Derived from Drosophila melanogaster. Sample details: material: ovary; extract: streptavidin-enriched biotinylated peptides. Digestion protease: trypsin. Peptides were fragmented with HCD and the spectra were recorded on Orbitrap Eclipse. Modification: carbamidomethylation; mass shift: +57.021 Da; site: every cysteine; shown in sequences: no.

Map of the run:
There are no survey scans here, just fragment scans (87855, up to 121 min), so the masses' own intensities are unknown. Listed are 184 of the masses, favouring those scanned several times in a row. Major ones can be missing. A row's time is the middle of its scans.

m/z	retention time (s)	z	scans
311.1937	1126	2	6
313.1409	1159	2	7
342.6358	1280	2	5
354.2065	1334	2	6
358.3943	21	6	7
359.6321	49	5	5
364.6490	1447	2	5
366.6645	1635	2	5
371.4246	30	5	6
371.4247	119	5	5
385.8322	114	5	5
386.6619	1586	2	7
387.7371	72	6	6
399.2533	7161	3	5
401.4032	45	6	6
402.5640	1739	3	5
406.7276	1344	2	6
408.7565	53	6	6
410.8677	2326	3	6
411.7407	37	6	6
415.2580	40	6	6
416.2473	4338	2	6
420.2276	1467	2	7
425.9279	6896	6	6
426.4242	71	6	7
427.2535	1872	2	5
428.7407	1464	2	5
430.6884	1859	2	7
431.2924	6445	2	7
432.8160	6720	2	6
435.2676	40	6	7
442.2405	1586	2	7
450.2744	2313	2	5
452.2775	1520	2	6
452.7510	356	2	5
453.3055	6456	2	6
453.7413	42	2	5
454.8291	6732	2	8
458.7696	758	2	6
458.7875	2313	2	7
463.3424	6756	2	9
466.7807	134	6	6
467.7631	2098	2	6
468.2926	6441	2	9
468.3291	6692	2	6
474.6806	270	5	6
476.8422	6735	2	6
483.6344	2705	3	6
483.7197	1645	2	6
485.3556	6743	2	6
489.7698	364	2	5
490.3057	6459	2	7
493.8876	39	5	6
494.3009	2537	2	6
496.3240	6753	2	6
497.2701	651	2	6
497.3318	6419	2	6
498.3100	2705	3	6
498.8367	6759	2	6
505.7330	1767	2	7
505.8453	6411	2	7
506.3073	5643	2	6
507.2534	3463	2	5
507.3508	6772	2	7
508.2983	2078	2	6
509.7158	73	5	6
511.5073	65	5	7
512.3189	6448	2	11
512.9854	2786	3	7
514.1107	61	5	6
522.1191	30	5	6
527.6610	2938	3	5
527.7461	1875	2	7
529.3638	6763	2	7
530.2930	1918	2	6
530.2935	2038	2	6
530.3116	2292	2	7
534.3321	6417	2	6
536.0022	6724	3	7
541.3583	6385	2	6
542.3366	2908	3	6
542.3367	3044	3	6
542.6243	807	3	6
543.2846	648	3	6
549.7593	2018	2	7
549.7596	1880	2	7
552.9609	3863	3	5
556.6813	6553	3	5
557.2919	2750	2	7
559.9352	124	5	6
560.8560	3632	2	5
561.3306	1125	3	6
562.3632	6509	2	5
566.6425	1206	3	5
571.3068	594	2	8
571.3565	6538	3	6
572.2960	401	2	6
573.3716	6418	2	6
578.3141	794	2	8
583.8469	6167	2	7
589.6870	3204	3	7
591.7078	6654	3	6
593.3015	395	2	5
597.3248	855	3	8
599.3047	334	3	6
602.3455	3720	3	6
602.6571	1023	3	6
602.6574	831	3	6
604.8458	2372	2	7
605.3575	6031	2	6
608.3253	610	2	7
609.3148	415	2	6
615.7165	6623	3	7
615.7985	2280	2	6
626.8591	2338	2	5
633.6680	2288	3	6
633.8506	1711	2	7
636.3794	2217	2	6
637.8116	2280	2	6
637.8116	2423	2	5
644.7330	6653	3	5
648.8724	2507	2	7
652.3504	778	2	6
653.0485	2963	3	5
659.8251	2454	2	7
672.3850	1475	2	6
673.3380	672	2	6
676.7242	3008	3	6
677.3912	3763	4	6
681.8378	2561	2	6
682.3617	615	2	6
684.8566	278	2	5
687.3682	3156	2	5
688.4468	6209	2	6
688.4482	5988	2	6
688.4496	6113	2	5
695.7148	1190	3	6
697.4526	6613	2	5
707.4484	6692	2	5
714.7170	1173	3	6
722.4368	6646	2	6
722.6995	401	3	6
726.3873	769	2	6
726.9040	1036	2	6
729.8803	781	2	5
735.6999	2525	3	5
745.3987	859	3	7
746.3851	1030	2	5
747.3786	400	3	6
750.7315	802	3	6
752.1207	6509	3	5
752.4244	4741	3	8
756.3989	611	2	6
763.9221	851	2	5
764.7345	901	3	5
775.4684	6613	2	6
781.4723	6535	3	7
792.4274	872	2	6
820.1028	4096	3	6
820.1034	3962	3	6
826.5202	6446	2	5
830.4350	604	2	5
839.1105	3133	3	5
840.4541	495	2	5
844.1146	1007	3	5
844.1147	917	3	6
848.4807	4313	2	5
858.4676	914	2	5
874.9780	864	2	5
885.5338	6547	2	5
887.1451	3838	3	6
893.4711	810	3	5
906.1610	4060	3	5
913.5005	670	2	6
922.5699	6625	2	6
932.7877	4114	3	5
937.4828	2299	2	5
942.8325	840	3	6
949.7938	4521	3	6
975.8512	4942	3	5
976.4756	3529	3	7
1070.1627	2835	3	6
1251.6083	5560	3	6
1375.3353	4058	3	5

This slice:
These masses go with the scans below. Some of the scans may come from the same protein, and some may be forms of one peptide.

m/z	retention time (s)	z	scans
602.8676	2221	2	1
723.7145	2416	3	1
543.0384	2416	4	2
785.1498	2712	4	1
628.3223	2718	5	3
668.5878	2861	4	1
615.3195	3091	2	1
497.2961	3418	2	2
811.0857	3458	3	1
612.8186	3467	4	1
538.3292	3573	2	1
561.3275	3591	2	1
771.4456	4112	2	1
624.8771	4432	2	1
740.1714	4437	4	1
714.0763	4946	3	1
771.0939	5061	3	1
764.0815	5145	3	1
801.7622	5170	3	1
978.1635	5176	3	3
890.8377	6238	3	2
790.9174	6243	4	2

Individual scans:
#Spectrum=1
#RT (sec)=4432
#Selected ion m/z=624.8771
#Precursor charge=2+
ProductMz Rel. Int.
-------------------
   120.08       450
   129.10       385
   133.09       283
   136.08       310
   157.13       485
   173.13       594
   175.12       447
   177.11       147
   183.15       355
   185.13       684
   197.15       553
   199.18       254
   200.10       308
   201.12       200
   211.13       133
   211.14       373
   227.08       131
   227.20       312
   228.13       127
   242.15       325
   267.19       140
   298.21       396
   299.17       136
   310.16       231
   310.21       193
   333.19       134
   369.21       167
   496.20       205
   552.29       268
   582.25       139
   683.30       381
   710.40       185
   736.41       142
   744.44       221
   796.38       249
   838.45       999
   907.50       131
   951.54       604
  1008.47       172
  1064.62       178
Explained peaks:
y(1)	175.12
y(5)	710.40
y(7)	838.45
y(8)	951.54
y(9)	1064.62
b(2)	185.13
b(3)	298.21
a(2)	157.13
internal LGA	242.15
imm. F	120.08
Plausible peptides:
  ALLLGAQLFFR [0.99]

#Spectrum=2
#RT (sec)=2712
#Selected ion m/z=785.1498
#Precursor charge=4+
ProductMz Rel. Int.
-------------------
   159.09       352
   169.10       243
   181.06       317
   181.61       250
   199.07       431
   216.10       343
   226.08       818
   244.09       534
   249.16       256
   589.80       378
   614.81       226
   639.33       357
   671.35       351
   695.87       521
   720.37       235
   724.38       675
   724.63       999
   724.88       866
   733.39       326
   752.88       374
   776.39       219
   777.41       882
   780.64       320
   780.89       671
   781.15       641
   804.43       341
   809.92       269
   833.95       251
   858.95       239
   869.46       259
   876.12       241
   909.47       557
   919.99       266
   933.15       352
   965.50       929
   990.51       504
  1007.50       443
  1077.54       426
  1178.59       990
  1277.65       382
Explained peaks:
y(7)	733.39
y(8)	804.43
y(9)	990.51
y(10)	1077.54
y(11)	1178.59
y(11)++	589.80
y(12)	1277.65
y(12)++	639.33
y(13)++	695.87
y(14)++	777.41
y(15)++	833.95
y(16)++	869.46
y(17)++	919.99
y(24)+++	909.47
y(25)+++	933.15
y(26)+++	965.50
y(26)++++	724.38
b(2)	244.09
b(2)-H2O	226.08
a(2)	216.10
precursor-H2O++++	780.64
precursor-NH3++++	780.89
internal PA	169.10
imm. W	159.09
y(26)++++ iso1	724.63
y(26)++++ iso2	724.88
precursor-NH3++++ iso1	781.15
Plausible peptides:
  ENPATNWRSKDTAIYLVTSWASRGGTQK [0.99]

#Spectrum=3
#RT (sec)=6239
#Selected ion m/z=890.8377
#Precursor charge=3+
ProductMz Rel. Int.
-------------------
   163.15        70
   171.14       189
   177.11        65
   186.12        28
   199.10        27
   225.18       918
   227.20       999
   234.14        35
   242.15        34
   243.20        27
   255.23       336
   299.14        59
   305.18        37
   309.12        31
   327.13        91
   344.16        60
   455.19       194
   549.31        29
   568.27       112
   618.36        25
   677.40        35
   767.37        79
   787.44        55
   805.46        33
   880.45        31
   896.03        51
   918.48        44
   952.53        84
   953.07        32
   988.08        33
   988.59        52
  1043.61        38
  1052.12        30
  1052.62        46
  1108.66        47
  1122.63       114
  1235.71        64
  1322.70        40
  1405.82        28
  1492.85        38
Explained peaks:
y(2)	234.14
y(3)	305.18
y(5)	549.31
y(6)	677.40
y(7)	805.46
y(8)	952.53
y(10)	1122.63
y(11)	1235.71
y(11)++	618.36
y(13)	1405.82
y(14)	1492.85
y(17)++	896.03
y(19)++	988.08
y(20)++	1052.12
y(21)++	1108.66
b(4)	327.13
b(5)	455.19
b(6)	568.27
b(8)	767.37
b(9)	880.45
b(14)	1322.70
y(7)-H2O	787.44
y(20)-NH3++	1043.61
b(4)-H2O	309.12
a(4)	299.14
internal ALG	242.15
internal GSAQ	344.16
y(19)++ iso1	988.59
y(20)++ iso1	1052.62
Plausible peptides:
  [-17.0265]-QGSAQIQALGKLSGILGIFQKMIASK [0.99]

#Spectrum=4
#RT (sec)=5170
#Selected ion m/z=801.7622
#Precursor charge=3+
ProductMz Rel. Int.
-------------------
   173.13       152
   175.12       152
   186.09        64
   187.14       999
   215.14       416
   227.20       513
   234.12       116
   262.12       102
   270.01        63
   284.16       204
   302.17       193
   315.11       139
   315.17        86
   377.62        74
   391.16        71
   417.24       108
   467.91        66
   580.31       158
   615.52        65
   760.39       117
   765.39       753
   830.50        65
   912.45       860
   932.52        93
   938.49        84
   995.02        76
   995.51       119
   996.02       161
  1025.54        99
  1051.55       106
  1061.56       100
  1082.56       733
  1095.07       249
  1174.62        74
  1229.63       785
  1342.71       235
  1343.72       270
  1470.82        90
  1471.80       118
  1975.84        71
Explained peaks:
y(1)	175.12
y(3)	417.24
y(4)	580.31
y(6)	765.39
y(7)	912.45
y(8)	1025.54
y(9)	1082.56
y(10)	1229.63
y(11)	1342.71
y(12)	1470.82
y(16)++	995.02
y(17)++	1051.55
y(18)++	1095.07
b(2)	215.14
b(3)	302.17
b(9)	1061.56
b(3)-H2O	284.16
a(2)	187.14
internal GQ	186.09
internal NF-CO	234.12
internal NF	262.12
internal SIN	315.17
internal NFE	391.16
y(16)++ iso1	995.51
y(16)++ iso2	996.02
y(11) iso1	1343.72
Plausible peptides:
  TLSINFEQKIFGIFGQYLER [0.99]

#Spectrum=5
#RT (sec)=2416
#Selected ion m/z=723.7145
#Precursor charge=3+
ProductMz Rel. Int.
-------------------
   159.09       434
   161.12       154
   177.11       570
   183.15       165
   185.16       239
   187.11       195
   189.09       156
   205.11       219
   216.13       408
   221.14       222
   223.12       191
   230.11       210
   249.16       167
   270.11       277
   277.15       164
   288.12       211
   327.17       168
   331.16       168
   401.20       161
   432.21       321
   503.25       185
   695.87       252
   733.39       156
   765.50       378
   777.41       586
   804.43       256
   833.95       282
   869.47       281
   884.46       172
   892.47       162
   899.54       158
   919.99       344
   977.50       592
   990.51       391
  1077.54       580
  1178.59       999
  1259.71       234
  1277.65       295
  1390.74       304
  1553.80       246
Against scan 2, this peptide measures about 968.45 Da lighter. Shared peaks include that scan's y(10), y(11), y(12), y(13)++, y(14)++, y(15)++, y(16)++ and y(17)++.
Explained peaks:
y(7)	733.39
y(8)	804.43
y(9)	990.51
y(10)	1077.54
y(11)	1178.59
y(12)	1277.65
y(13)	1390.74
y(13)++	695.87
y(14)	1553.80
y(14)++	777.41
y(15)++	833.95
y(16)++	869.47
y(17)++	919.99
y(18)++	977.50
b(2)	216.13
b(3)	331.16
b(4)	432.21
b(5)	503.25
b(8)	892.47
internal TS	189.09
internal TQ	230.11
internal IY-CO	249.16
internal DTA-H2O	270.11
internal IY	277.15
internal DTA	288.12
internal DTAI	401.20
imm. W	159.09
Plausible peptides:
  SKDTAIYLVTSWASRGGTQK [0.99]

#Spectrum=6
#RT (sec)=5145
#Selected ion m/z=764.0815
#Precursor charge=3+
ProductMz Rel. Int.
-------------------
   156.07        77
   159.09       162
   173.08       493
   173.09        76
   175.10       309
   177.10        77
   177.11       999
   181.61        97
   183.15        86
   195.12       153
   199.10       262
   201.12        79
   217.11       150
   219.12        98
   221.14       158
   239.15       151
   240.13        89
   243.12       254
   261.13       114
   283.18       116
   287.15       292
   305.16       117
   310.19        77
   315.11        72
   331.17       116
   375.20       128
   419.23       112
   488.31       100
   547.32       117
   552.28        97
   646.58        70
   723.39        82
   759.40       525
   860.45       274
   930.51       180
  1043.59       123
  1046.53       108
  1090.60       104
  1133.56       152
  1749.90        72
Explained peaks:
y(5)	547.32
y(7)	759.40
y(8)	860.45
y(9)	1046.53
y(10)	1133.56
b(8)	930.51
b(9)	1043.59
a(2)	183.15
imm. W	159.09
Plausible peptides:
  IPLGYSWLLISWTPDTASIR picked at isotope +1 [0.90]

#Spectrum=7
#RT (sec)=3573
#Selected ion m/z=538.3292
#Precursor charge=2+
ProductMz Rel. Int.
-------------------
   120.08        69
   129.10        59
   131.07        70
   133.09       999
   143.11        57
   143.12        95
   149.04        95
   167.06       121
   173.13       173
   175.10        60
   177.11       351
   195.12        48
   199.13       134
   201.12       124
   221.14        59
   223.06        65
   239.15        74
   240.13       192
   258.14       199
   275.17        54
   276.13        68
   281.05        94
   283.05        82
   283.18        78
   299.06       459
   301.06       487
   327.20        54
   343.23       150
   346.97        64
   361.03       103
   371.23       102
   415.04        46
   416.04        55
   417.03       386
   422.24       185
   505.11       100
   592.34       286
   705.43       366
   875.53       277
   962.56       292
Explained peaks:
y(2)	275.17
y(3)	422.24
y(5)	592.34
y(6)	705.43
y(8)	875.53
y(9)	962.56
b(2)	201.12
b(3)	258.14
b(4)	371.23
y(1)-H2O	129.10
b(3)-H2O	240.13
a(2)	173.13
a(4)	343.23
imm. F	120.08
Plausible peptides:
  LSGILGIFQK [0.99]

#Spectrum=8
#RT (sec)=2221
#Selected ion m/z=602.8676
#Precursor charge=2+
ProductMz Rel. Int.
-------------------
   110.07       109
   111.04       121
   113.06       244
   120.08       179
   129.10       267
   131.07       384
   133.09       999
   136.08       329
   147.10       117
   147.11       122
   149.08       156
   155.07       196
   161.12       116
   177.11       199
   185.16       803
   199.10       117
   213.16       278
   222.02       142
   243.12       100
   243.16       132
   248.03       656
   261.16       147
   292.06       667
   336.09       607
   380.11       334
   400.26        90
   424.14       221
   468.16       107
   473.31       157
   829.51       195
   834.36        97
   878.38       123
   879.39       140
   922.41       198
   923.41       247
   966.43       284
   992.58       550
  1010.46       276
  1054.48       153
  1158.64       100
Explained peaks:
y(1)	147.11
y(2)	261.16
y(4)	473.31
y(8)	829.51
y(9)	992.58
b(2)	213.16
y(1)-H2O	129.10
a(2)	185.16
imm. Y	136.08
Plausible peptides:
  VIYGSLVLVNK [0.99]

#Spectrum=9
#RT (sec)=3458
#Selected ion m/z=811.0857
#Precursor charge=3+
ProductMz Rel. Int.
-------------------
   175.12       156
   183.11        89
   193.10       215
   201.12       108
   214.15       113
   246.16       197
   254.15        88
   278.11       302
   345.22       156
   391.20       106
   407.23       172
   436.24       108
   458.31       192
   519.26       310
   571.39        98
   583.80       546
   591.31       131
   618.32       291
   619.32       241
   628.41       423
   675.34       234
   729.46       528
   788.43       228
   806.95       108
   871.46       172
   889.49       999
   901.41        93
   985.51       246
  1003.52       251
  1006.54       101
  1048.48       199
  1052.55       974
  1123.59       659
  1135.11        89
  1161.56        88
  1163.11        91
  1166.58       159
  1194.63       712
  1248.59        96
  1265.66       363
Explained peaks:
y(1)	175.12
y(8)	1052.55
y(9)	1123.59
y(10)	1194.63
b(12)++	619.32
Plausible peptides:
  HEATSSRTAAKPAATSKEFRER [0.55]

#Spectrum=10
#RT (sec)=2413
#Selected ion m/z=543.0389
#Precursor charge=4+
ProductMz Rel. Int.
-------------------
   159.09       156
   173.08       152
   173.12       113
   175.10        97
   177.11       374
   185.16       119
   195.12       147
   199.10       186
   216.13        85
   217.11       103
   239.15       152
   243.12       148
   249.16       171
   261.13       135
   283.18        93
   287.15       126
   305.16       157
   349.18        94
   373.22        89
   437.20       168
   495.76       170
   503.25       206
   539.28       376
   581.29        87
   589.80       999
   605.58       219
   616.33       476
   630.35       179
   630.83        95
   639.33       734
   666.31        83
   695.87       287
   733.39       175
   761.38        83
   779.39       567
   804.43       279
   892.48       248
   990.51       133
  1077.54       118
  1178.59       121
The same neutral mass as scan 5, at another charge and at about the same time. Shared peaks include that scan's b(5), b(8), y(7), y(8), y(9), y(10), y(11) and y(13)++.
Explained peaks:
y(7)	733.39
y(8)	804.43
y(9)	990.51
y(9)++	495.76
y(10)	1077.54
y(10)++	539.28
y(11)	1178.59
y(11)++	589.80
y(12)++	639.33
y(13)++	695.87
b(2)	216.13
b(5)	503.25
b(6)	616.33
b(7)	779.39
b(8)	892.48
y(11)-NH3++	581.29
b(5)-H2O++	243.12
b(7)-H2O	761.38
imm. W	159.09
Plausible peptides:
  SKDTAIYLVTSWASRGGTQK [0.99]

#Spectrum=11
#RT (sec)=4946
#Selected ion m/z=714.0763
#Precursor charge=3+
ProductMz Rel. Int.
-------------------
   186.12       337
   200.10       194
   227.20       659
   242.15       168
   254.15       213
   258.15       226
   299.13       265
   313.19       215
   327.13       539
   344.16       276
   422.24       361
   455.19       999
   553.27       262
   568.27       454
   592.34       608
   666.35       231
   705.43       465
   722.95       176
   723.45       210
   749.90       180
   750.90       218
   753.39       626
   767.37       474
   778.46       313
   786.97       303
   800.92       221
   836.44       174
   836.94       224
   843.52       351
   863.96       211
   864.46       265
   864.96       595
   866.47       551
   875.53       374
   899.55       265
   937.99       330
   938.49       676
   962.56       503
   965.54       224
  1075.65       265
Relative to scan 3, this peptide measures about 530.28 Da lighter. Recurring here: scan 3's b(4), b(5), b(6) and b(8). Moved by the same mass: that scan's y(8) to 422.24 (y(3) here), y(10) to 592.34 (y(5) here), y(11) to 705.43 (y(6) here), y(13) to 875.53 (y(8) here), y(14) to 962.56 (y(9) here).
Explained peaks:
y(3)	422.24
y(5)	592.34
y(6)	705.43
y(8)	875.53
y(9)	962.56
y(10)	1075.65
y(14)++	722.95
y(15)++	786.97
y(16)++	843.52
b(4)	327.13
b(5)	455.19
b(6)	568.27
b(8)	767.37
y(2)-NH3	258.15
y(15)-NH3++	778.46
a(4)	299.13
internal GK	186.12
internal AQ	200.10
internal QI	242.15
internal AQI	313.19
internal GSAQ	344.16
y(14)++ iso1	723.45
Plausible peptides:
  [-17.0265]-QGSAQIQALGKLSGILGIFQK [0.99]

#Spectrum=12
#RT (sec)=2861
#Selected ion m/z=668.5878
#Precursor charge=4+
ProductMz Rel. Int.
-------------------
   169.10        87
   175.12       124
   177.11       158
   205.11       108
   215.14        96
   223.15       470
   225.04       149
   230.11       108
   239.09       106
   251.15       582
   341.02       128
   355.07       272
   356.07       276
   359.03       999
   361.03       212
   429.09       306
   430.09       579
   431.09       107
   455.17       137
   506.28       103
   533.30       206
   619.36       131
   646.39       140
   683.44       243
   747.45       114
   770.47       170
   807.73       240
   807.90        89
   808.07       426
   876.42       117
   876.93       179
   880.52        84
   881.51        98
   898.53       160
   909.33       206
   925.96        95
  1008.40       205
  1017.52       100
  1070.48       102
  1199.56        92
Explained peaks:
y(1)	175.12
y(4)	506.28
y(5)	619.36
y(6)	747.45
y(14)++	807.90
y(15)++	876.42
y(16)++	925.96
y(22)+++	807.73
b(2)	251.15
a(2)	223.15
y(22)+++ iso1	808.07
y(15)++ iso1	876.93
Plausible peptides:
  HLPAESSVVHSYAACSVEKILSMR [0.90]

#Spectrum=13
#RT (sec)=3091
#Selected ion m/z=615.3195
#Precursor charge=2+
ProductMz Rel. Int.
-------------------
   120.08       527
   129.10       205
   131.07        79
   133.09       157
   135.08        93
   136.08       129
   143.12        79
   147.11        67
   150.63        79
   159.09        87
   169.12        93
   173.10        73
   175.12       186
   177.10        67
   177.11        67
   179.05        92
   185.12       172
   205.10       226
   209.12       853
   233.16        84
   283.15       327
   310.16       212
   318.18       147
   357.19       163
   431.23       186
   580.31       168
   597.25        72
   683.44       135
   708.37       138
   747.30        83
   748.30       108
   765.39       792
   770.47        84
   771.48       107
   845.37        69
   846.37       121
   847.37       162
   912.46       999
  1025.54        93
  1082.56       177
Against scan 4, this peptide measures about 1173.64 Da lighter. The peaks in common include that scan's y(1), y(4), y(6), y(7), y(8) and y(9).
Explained peaks:
y(1)	175.12
y(4)	580.31
y(5)	708.37
y(6)	765.39
y(7)	912.46
y(8)	1025.54
y(9)	1082.56
b(2)	205.10
b(3)	318.18
a(2)	177.10
imm. F	120.08
imm. Y	136.08
Plausible peptides:
  FGIFGQYLER [0.99]

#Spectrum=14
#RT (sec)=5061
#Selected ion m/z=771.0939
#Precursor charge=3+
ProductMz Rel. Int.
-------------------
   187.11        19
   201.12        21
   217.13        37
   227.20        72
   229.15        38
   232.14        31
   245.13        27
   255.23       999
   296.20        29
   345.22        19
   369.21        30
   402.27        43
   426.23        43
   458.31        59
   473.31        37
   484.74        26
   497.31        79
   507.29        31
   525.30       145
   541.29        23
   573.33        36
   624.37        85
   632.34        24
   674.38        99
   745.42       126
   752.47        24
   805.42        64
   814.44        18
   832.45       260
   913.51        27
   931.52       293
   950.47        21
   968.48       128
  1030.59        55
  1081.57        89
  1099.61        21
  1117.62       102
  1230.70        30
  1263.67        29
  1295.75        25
Explained peaks:
y(2)	232.14
y(3)	345.22
y(4)	458.31
y(5)	573.33
y(6)	674.38
y(7)	745.42
y(8)	832.45
y(9)	931.52
y(10)	1030.59
y(11)	1117.62
y(12)	1230.70
b(8)	805.42
b(9)	968.48
b(9)++	484.74
b(10)	1081.57
b(10)++	541.29
y(8)-H2O	814.44
y(9)-H2O	913.51
y(11)-H2O	1099.61
b(9)-H2O	950.47
b(12)-H2O	1263.67
b(12)-H2O++	632.34
internal SV	187.11
internal SL	201.12
Plausible peptides:
  GFNKSLSAYLLSVVSATDLIGR [0.99]

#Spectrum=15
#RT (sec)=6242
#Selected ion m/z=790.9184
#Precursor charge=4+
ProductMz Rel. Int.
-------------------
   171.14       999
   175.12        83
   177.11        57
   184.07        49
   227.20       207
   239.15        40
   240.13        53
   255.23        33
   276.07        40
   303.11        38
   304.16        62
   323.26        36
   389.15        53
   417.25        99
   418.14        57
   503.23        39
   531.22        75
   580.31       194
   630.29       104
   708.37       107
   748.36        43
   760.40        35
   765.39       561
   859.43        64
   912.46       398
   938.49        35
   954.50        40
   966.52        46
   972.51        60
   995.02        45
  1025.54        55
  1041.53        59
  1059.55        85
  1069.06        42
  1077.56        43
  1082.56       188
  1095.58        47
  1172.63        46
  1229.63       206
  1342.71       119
Compared with scan 4, the neutral mass is about 757.38 Da heavier. Recurring here: scan 4's y(4), y(6), y(7), y(8), y(9), y(10), y(11) and y(16)++. Moved by the same mass: that scan's b(2) to 972.51 (b(9) here), b(3) to 1059.55 (b(10) here).
Explained peaks:
y(1)	175.12
y(2)	304.16
y(3)	417.25
y(4)	580.31
y(5)	708.37
y(6)	765.39
y(7)	912.46
y(8)	1025.54
y(9)	1082.56
y(10)	1229.63
y(11)	1342.71
y(16)++	995.02
b(3)	303.11
b(4)	418.14
b(5)	531.22
b(6)	630.29
b(8)	859.43
b(9)	972.51
b(10)	1059.55
b(11)	1172.63
b(17)++	966.52
y(6)-NH3	748.36
b(9)-H2O	954.50
b(10)-H2O	1041.53
a(5)	503.23
internal CD	276.07
internal CDL	389.15
Plausible peptides:
  AACDLVKTLSINFEQKIFGIFGQYLER [0.99]

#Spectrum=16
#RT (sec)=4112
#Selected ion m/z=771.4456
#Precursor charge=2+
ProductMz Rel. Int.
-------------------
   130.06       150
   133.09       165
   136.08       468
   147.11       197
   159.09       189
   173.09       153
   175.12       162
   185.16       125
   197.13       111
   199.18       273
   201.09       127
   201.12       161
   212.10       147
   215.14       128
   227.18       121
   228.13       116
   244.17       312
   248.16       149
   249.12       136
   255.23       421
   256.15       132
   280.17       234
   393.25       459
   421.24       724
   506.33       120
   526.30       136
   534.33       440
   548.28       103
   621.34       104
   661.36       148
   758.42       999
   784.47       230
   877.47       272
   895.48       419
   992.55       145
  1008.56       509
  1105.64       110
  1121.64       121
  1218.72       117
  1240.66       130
Explained peaks:
y(1)	147.11
y(2)	248.16
y(5)	548.28
y(6)	661.36
y(7)	758.42
y(8)	895.48
y(9)	1008.56
y(10)	1121.64
b(4)	421.24
b(5)	534.33
b(7)	784.47
y(8)-H2O	877.47
a(3)	280.17
a(4)	393.25
a(5)	506.33
internal PV	197.13
internal LL-CO	199.18
internal LL	227.18
internal LGG	228.13
imm. W	159.09
Plausible peptides:
  [-17.0265]-QPVLLLHPLGGWTK [0.99]

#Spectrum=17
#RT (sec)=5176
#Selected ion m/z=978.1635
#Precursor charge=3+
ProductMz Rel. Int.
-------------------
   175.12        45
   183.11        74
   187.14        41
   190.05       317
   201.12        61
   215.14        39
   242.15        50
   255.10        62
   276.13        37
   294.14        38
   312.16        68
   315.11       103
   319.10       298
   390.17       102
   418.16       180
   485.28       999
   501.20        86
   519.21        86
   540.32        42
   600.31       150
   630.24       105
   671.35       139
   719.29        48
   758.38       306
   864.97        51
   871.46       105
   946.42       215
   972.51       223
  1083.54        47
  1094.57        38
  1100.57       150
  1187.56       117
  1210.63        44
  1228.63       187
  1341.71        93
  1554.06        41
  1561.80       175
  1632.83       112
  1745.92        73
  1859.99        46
Explained peaks:
y(1)	175.12
y(4)	485.28
y(5)	600.31
y(6)	671.35
y(7)	758.38
y(8)	871.46
y(9)	972.51
y(10)	1100.57
y(11)	1228.63
y(12)	1341.71
y(14)	1561.80
y(15)	1632.83
y(16)	1745.92
b(1)	190.05
b(2)	319.10
b(3)	418.16
b(4)	519.21
b(6)	719.29
b(8)	946.42
b(10)	1187.56
y(10)-NH3	1083.54
b(2)-CH4SO	255.10
b(4)-H2O	501.20
b(5)-H2O	630.24
a(3)	390.17
internal VT-H2O	183.11
internal TL-CO	187.14
internal VT	201.12
internal TL	215.14
internal LQ	242.15
Plausible peptides:
  [+42.0106]-M[+15.9949]EVTEANLQLLAGYLQQTLSADPNVR [0.99]

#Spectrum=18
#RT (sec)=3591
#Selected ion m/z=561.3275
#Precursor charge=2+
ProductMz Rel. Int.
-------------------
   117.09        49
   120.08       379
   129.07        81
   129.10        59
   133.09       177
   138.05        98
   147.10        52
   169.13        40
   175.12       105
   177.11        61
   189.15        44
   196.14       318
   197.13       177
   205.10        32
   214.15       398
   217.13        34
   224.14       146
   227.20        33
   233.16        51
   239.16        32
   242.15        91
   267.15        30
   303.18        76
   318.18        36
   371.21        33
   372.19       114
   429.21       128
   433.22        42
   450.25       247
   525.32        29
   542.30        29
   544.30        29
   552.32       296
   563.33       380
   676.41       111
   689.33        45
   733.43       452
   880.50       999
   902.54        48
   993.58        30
Explained peaks:
y(1)	175.12
y(2)	303.18
y(3)	450.25
y(4)	563.33
y(5)	676.41
y(6)	733.43
y(7)	880.50
y(8)	993.58
b(2)	242.15
y(3)-NH3	433.22
b(2)-H2O	224.14
b(3)-H2O	371.21
b(3)-NH3	372.19
b(4)-NH3	429.21
b(5)-NH3	542.30
a(2)	214.15
precursor-H2O++	552.32
internal FG	205.10
internal IFG	318.18
imm. F	120.08
Plausible peptides:
  QIFGLLFQR [0.99]

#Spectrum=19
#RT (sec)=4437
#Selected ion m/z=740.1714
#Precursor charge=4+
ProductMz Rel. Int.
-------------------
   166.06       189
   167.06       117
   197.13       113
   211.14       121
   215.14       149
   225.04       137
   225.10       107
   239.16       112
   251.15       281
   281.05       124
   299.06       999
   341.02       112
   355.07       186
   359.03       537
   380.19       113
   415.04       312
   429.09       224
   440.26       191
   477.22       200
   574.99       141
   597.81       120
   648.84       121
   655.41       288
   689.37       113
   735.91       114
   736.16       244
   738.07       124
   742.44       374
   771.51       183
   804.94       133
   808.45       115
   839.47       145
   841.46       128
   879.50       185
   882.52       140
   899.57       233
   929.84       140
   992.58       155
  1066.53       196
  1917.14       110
Explained peaks:
y(6)	655.41
y(7)	742.44
y(8)	879.50
y(8)++	440.26
y(9)	992.58
y(16)++	882.52
b(2)	251.15
b(3)	380.19
b(8)++	477.22
b(9)	1066.53
b(10)++	597.81
precursor-NH3++++	735.91
precursor-NH3++++ iso1	736.16
Plausible peptides:
  IHESDRNTIKTLIVTLMLHSPVALQK [0.90]

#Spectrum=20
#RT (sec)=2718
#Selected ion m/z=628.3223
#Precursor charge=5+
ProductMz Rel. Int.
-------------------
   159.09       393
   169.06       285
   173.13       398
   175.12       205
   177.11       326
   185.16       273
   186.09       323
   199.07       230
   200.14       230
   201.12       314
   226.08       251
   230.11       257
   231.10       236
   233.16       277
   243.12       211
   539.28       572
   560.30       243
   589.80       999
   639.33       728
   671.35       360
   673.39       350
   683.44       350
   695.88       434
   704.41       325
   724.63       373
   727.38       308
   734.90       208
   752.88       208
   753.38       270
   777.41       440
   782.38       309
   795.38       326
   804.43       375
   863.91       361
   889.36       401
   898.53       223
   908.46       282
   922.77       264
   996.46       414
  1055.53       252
Same neutral mass as scan 2, in a different charge state and at about the same time. Shared peaks include scan 2's y(8), y(11)++, y(12)++, y(13)++ and y(14)++.
Explained peaks:
y(8)	804.43
y(10)++	539.28
y(11)++	589.80
y(12)++	639.33
y(13)++	695.88
y(14)++	777.41
b(2)-H2O	226.08
imm. W	159.09
Plausible peptides:
  ENPATNWRSKDTAIYLVTSWASRGGTQK [0.60]

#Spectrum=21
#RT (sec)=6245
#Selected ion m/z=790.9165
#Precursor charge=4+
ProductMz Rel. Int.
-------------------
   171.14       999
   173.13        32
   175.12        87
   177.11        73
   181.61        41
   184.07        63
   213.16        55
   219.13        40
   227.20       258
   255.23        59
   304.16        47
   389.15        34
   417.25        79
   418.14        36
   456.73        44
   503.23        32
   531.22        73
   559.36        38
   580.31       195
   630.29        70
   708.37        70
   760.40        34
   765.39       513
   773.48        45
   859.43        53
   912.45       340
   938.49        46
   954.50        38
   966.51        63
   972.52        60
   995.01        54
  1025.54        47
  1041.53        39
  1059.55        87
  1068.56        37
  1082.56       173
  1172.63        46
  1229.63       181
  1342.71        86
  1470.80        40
The same precursor as scan 15 and at about the same time. The peaks in common include scan 15's y(5), y(6), y(7), y(8), y(9), y(10), y(11) and y(16)++.
Explained peaks:
y(1)	175.12
y(2)	304.16
y(3)	417.25
y(4)	580.31
y(5)	708.37
y(6)	765.39
y(7)	912.45
y(7)++	456.73
y(8)	1025.54
y(9)	1082.56
y(10)	1229.63
y(11)	1342.71
y(12)	1470.80
y(16)++	995.01
b(4)	418.14
b(5)	531.22
b(6)	630.29
b(8)	859.43
b(9)	972.52
b(10)	1059.55
b(11)	1172.63
b(17)++	966.51
b(19)++	1068.56
b(9)-H2O	954.50
b(10)-H2O	1041.53
a(5)	503.23
internal LV	213.16
internal CDL	389.15
Plausible peptides:
  AACDLVKTLSINFEQKIFGIFGQYLER [0.99]

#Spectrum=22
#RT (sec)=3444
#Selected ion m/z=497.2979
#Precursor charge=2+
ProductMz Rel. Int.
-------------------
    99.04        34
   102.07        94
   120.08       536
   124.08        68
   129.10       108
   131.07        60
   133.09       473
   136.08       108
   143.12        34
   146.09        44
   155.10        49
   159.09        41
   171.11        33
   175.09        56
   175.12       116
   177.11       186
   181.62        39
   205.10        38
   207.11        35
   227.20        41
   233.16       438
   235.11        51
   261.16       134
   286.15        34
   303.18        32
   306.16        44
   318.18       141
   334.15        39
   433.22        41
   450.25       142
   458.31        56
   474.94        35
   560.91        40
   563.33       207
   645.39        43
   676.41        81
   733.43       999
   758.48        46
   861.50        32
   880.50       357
Relative to scan 18, the neutral mass is about 128.06 Da lighter. Shared peaks include scan 18's y(1), y(2), y(3), y(4), y(5), y(6) and y(7).
Explained peaks:
y(1)	175.12
y(2)	303.18
y(3)	450.25
y(4)	563.33
y(5)	676.41
y(6)	733.43
y(7)	880.50
b(2)	261.16
b(3)	318.18
y(2)-NH3	286.15
y(3)-NH3	433.22
a(2)	233.16
internal GL-CO	143.12
internal GL	171.11
internal FG	205.10
imm. F	120.08
Plausible peptides:
  IFGLLFQR [0.99]

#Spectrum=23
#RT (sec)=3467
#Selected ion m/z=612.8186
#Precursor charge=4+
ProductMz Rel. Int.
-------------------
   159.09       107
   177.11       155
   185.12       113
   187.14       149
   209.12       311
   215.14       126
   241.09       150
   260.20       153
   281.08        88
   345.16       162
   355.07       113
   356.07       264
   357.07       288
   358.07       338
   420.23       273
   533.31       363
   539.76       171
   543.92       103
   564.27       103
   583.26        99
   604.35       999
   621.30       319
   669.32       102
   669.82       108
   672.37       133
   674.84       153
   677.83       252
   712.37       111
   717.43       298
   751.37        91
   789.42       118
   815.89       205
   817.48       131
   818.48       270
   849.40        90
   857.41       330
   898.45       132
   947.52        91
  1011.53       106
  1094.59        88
Explained peaks:
y(2)	260.20
y(3)	420.23
y(4)	533.31
y(5)	604.35
y(6)	717.43
y(7)	818.48
y(8)	947.52
y(9)	1094.59
b(9)++	539.76
b(10)++	621.30
b(11)++	677.83
b(12)++	751.37
b(13)++	815.89
b(11)-NH3++	669.32
b(14)-H2O++	857.41
internal TL-CO	187.14
internal TL	215.14
internal ALC	345.16
b(11)-NH3++ iso1	669.82
Plausible peptides:
  NPSRPQFNHYLFETLALCIK [0.99]

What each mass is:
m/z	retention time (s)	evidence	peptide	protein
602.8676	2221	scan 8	VIYGSLVLVNK	Cse1
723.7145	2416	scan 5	SKDTAIYLVTSWASRGGTQK	Cse1
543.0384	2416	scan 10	SKDTAIYLVTSWASRGGTQK	Cse1
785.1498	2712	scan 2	ENPATNWRSKDTAIYLVTSWASRGGTQK	Cse1
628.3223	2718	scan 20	ENPATNWRSKDTAIYLVTSWASRGGTQK (uncertain)	Cse1, if the peptide is right
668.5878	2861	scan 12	HLPAESSVVHSYAACSVEKILSMR	Cse1
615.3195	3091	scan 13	FGIFGQYLER	Cse1
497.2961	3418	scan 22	IFGLLFQR	Cse1
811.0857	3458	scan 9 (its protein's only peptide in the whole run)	HEATSSRTAAKPAATSKEFRER (uncertain)	Nfs1, if the peptide is right (rests on one peptide)
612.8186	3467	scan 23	NPSRPQFNHYLFETLALCIK	Cse1
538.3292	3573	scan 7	LSGILGIFQK	Cse1
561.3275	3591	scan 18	QIFGLLFQR	Cse1
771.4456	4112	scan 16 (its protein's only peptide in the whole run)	[-17.0265]-QPVLLLHPLGGWTK	Papss-RD (rests on one peptide)
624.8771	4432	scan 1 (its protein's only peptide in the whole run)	ALLLGAQLFFR	BoYb (rests on one peptide)
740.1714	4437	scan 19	IHESDRNTIKTLIVTLMLHSPVALQK	Cse1
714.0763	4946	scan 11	[-17.0265]-QGSAQIQALGKLSGILGIFQK	Cse1
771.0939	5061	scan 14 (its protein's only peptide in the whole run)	GFNKSLSAYLLSVVSATDLIGR	hrm (rests on one peptide)
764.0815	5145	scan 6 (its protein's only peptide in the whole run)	IPLGYSWLLISWTPDTASIR picked at isotope +1	twf (rests on one peptide)
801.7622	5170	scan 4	TLSINFEQKIFGIFGQYLER	Cse1
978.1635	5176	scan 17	[+42.0106]-M[+15.9949]EVTEANLQLLAGYLQQTLSADPNVR	Cse1
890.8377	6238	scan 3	[-17.0265]-QGSAQIQALGKLSGILGIFQKMIASK	Cse1
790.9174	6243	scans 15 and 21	AACDLVKTLSINFEQKIFGIFGQYLER	Cse1

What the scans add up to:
- Scans 2, 3, 4, 5, 7, 8, 10, 11, 12, 13, 15, 17, 18, 19, 21, 22 and 23: 15 peptides of Exportin-2 (Cse1, Q9XZU1). These scans cover residues 1-26, 87-112, 210-220, 388-414, 421-448, 513-536, 611-630, 719-744 and 772-780 of its 975 residues. Scan 20 may belong here too.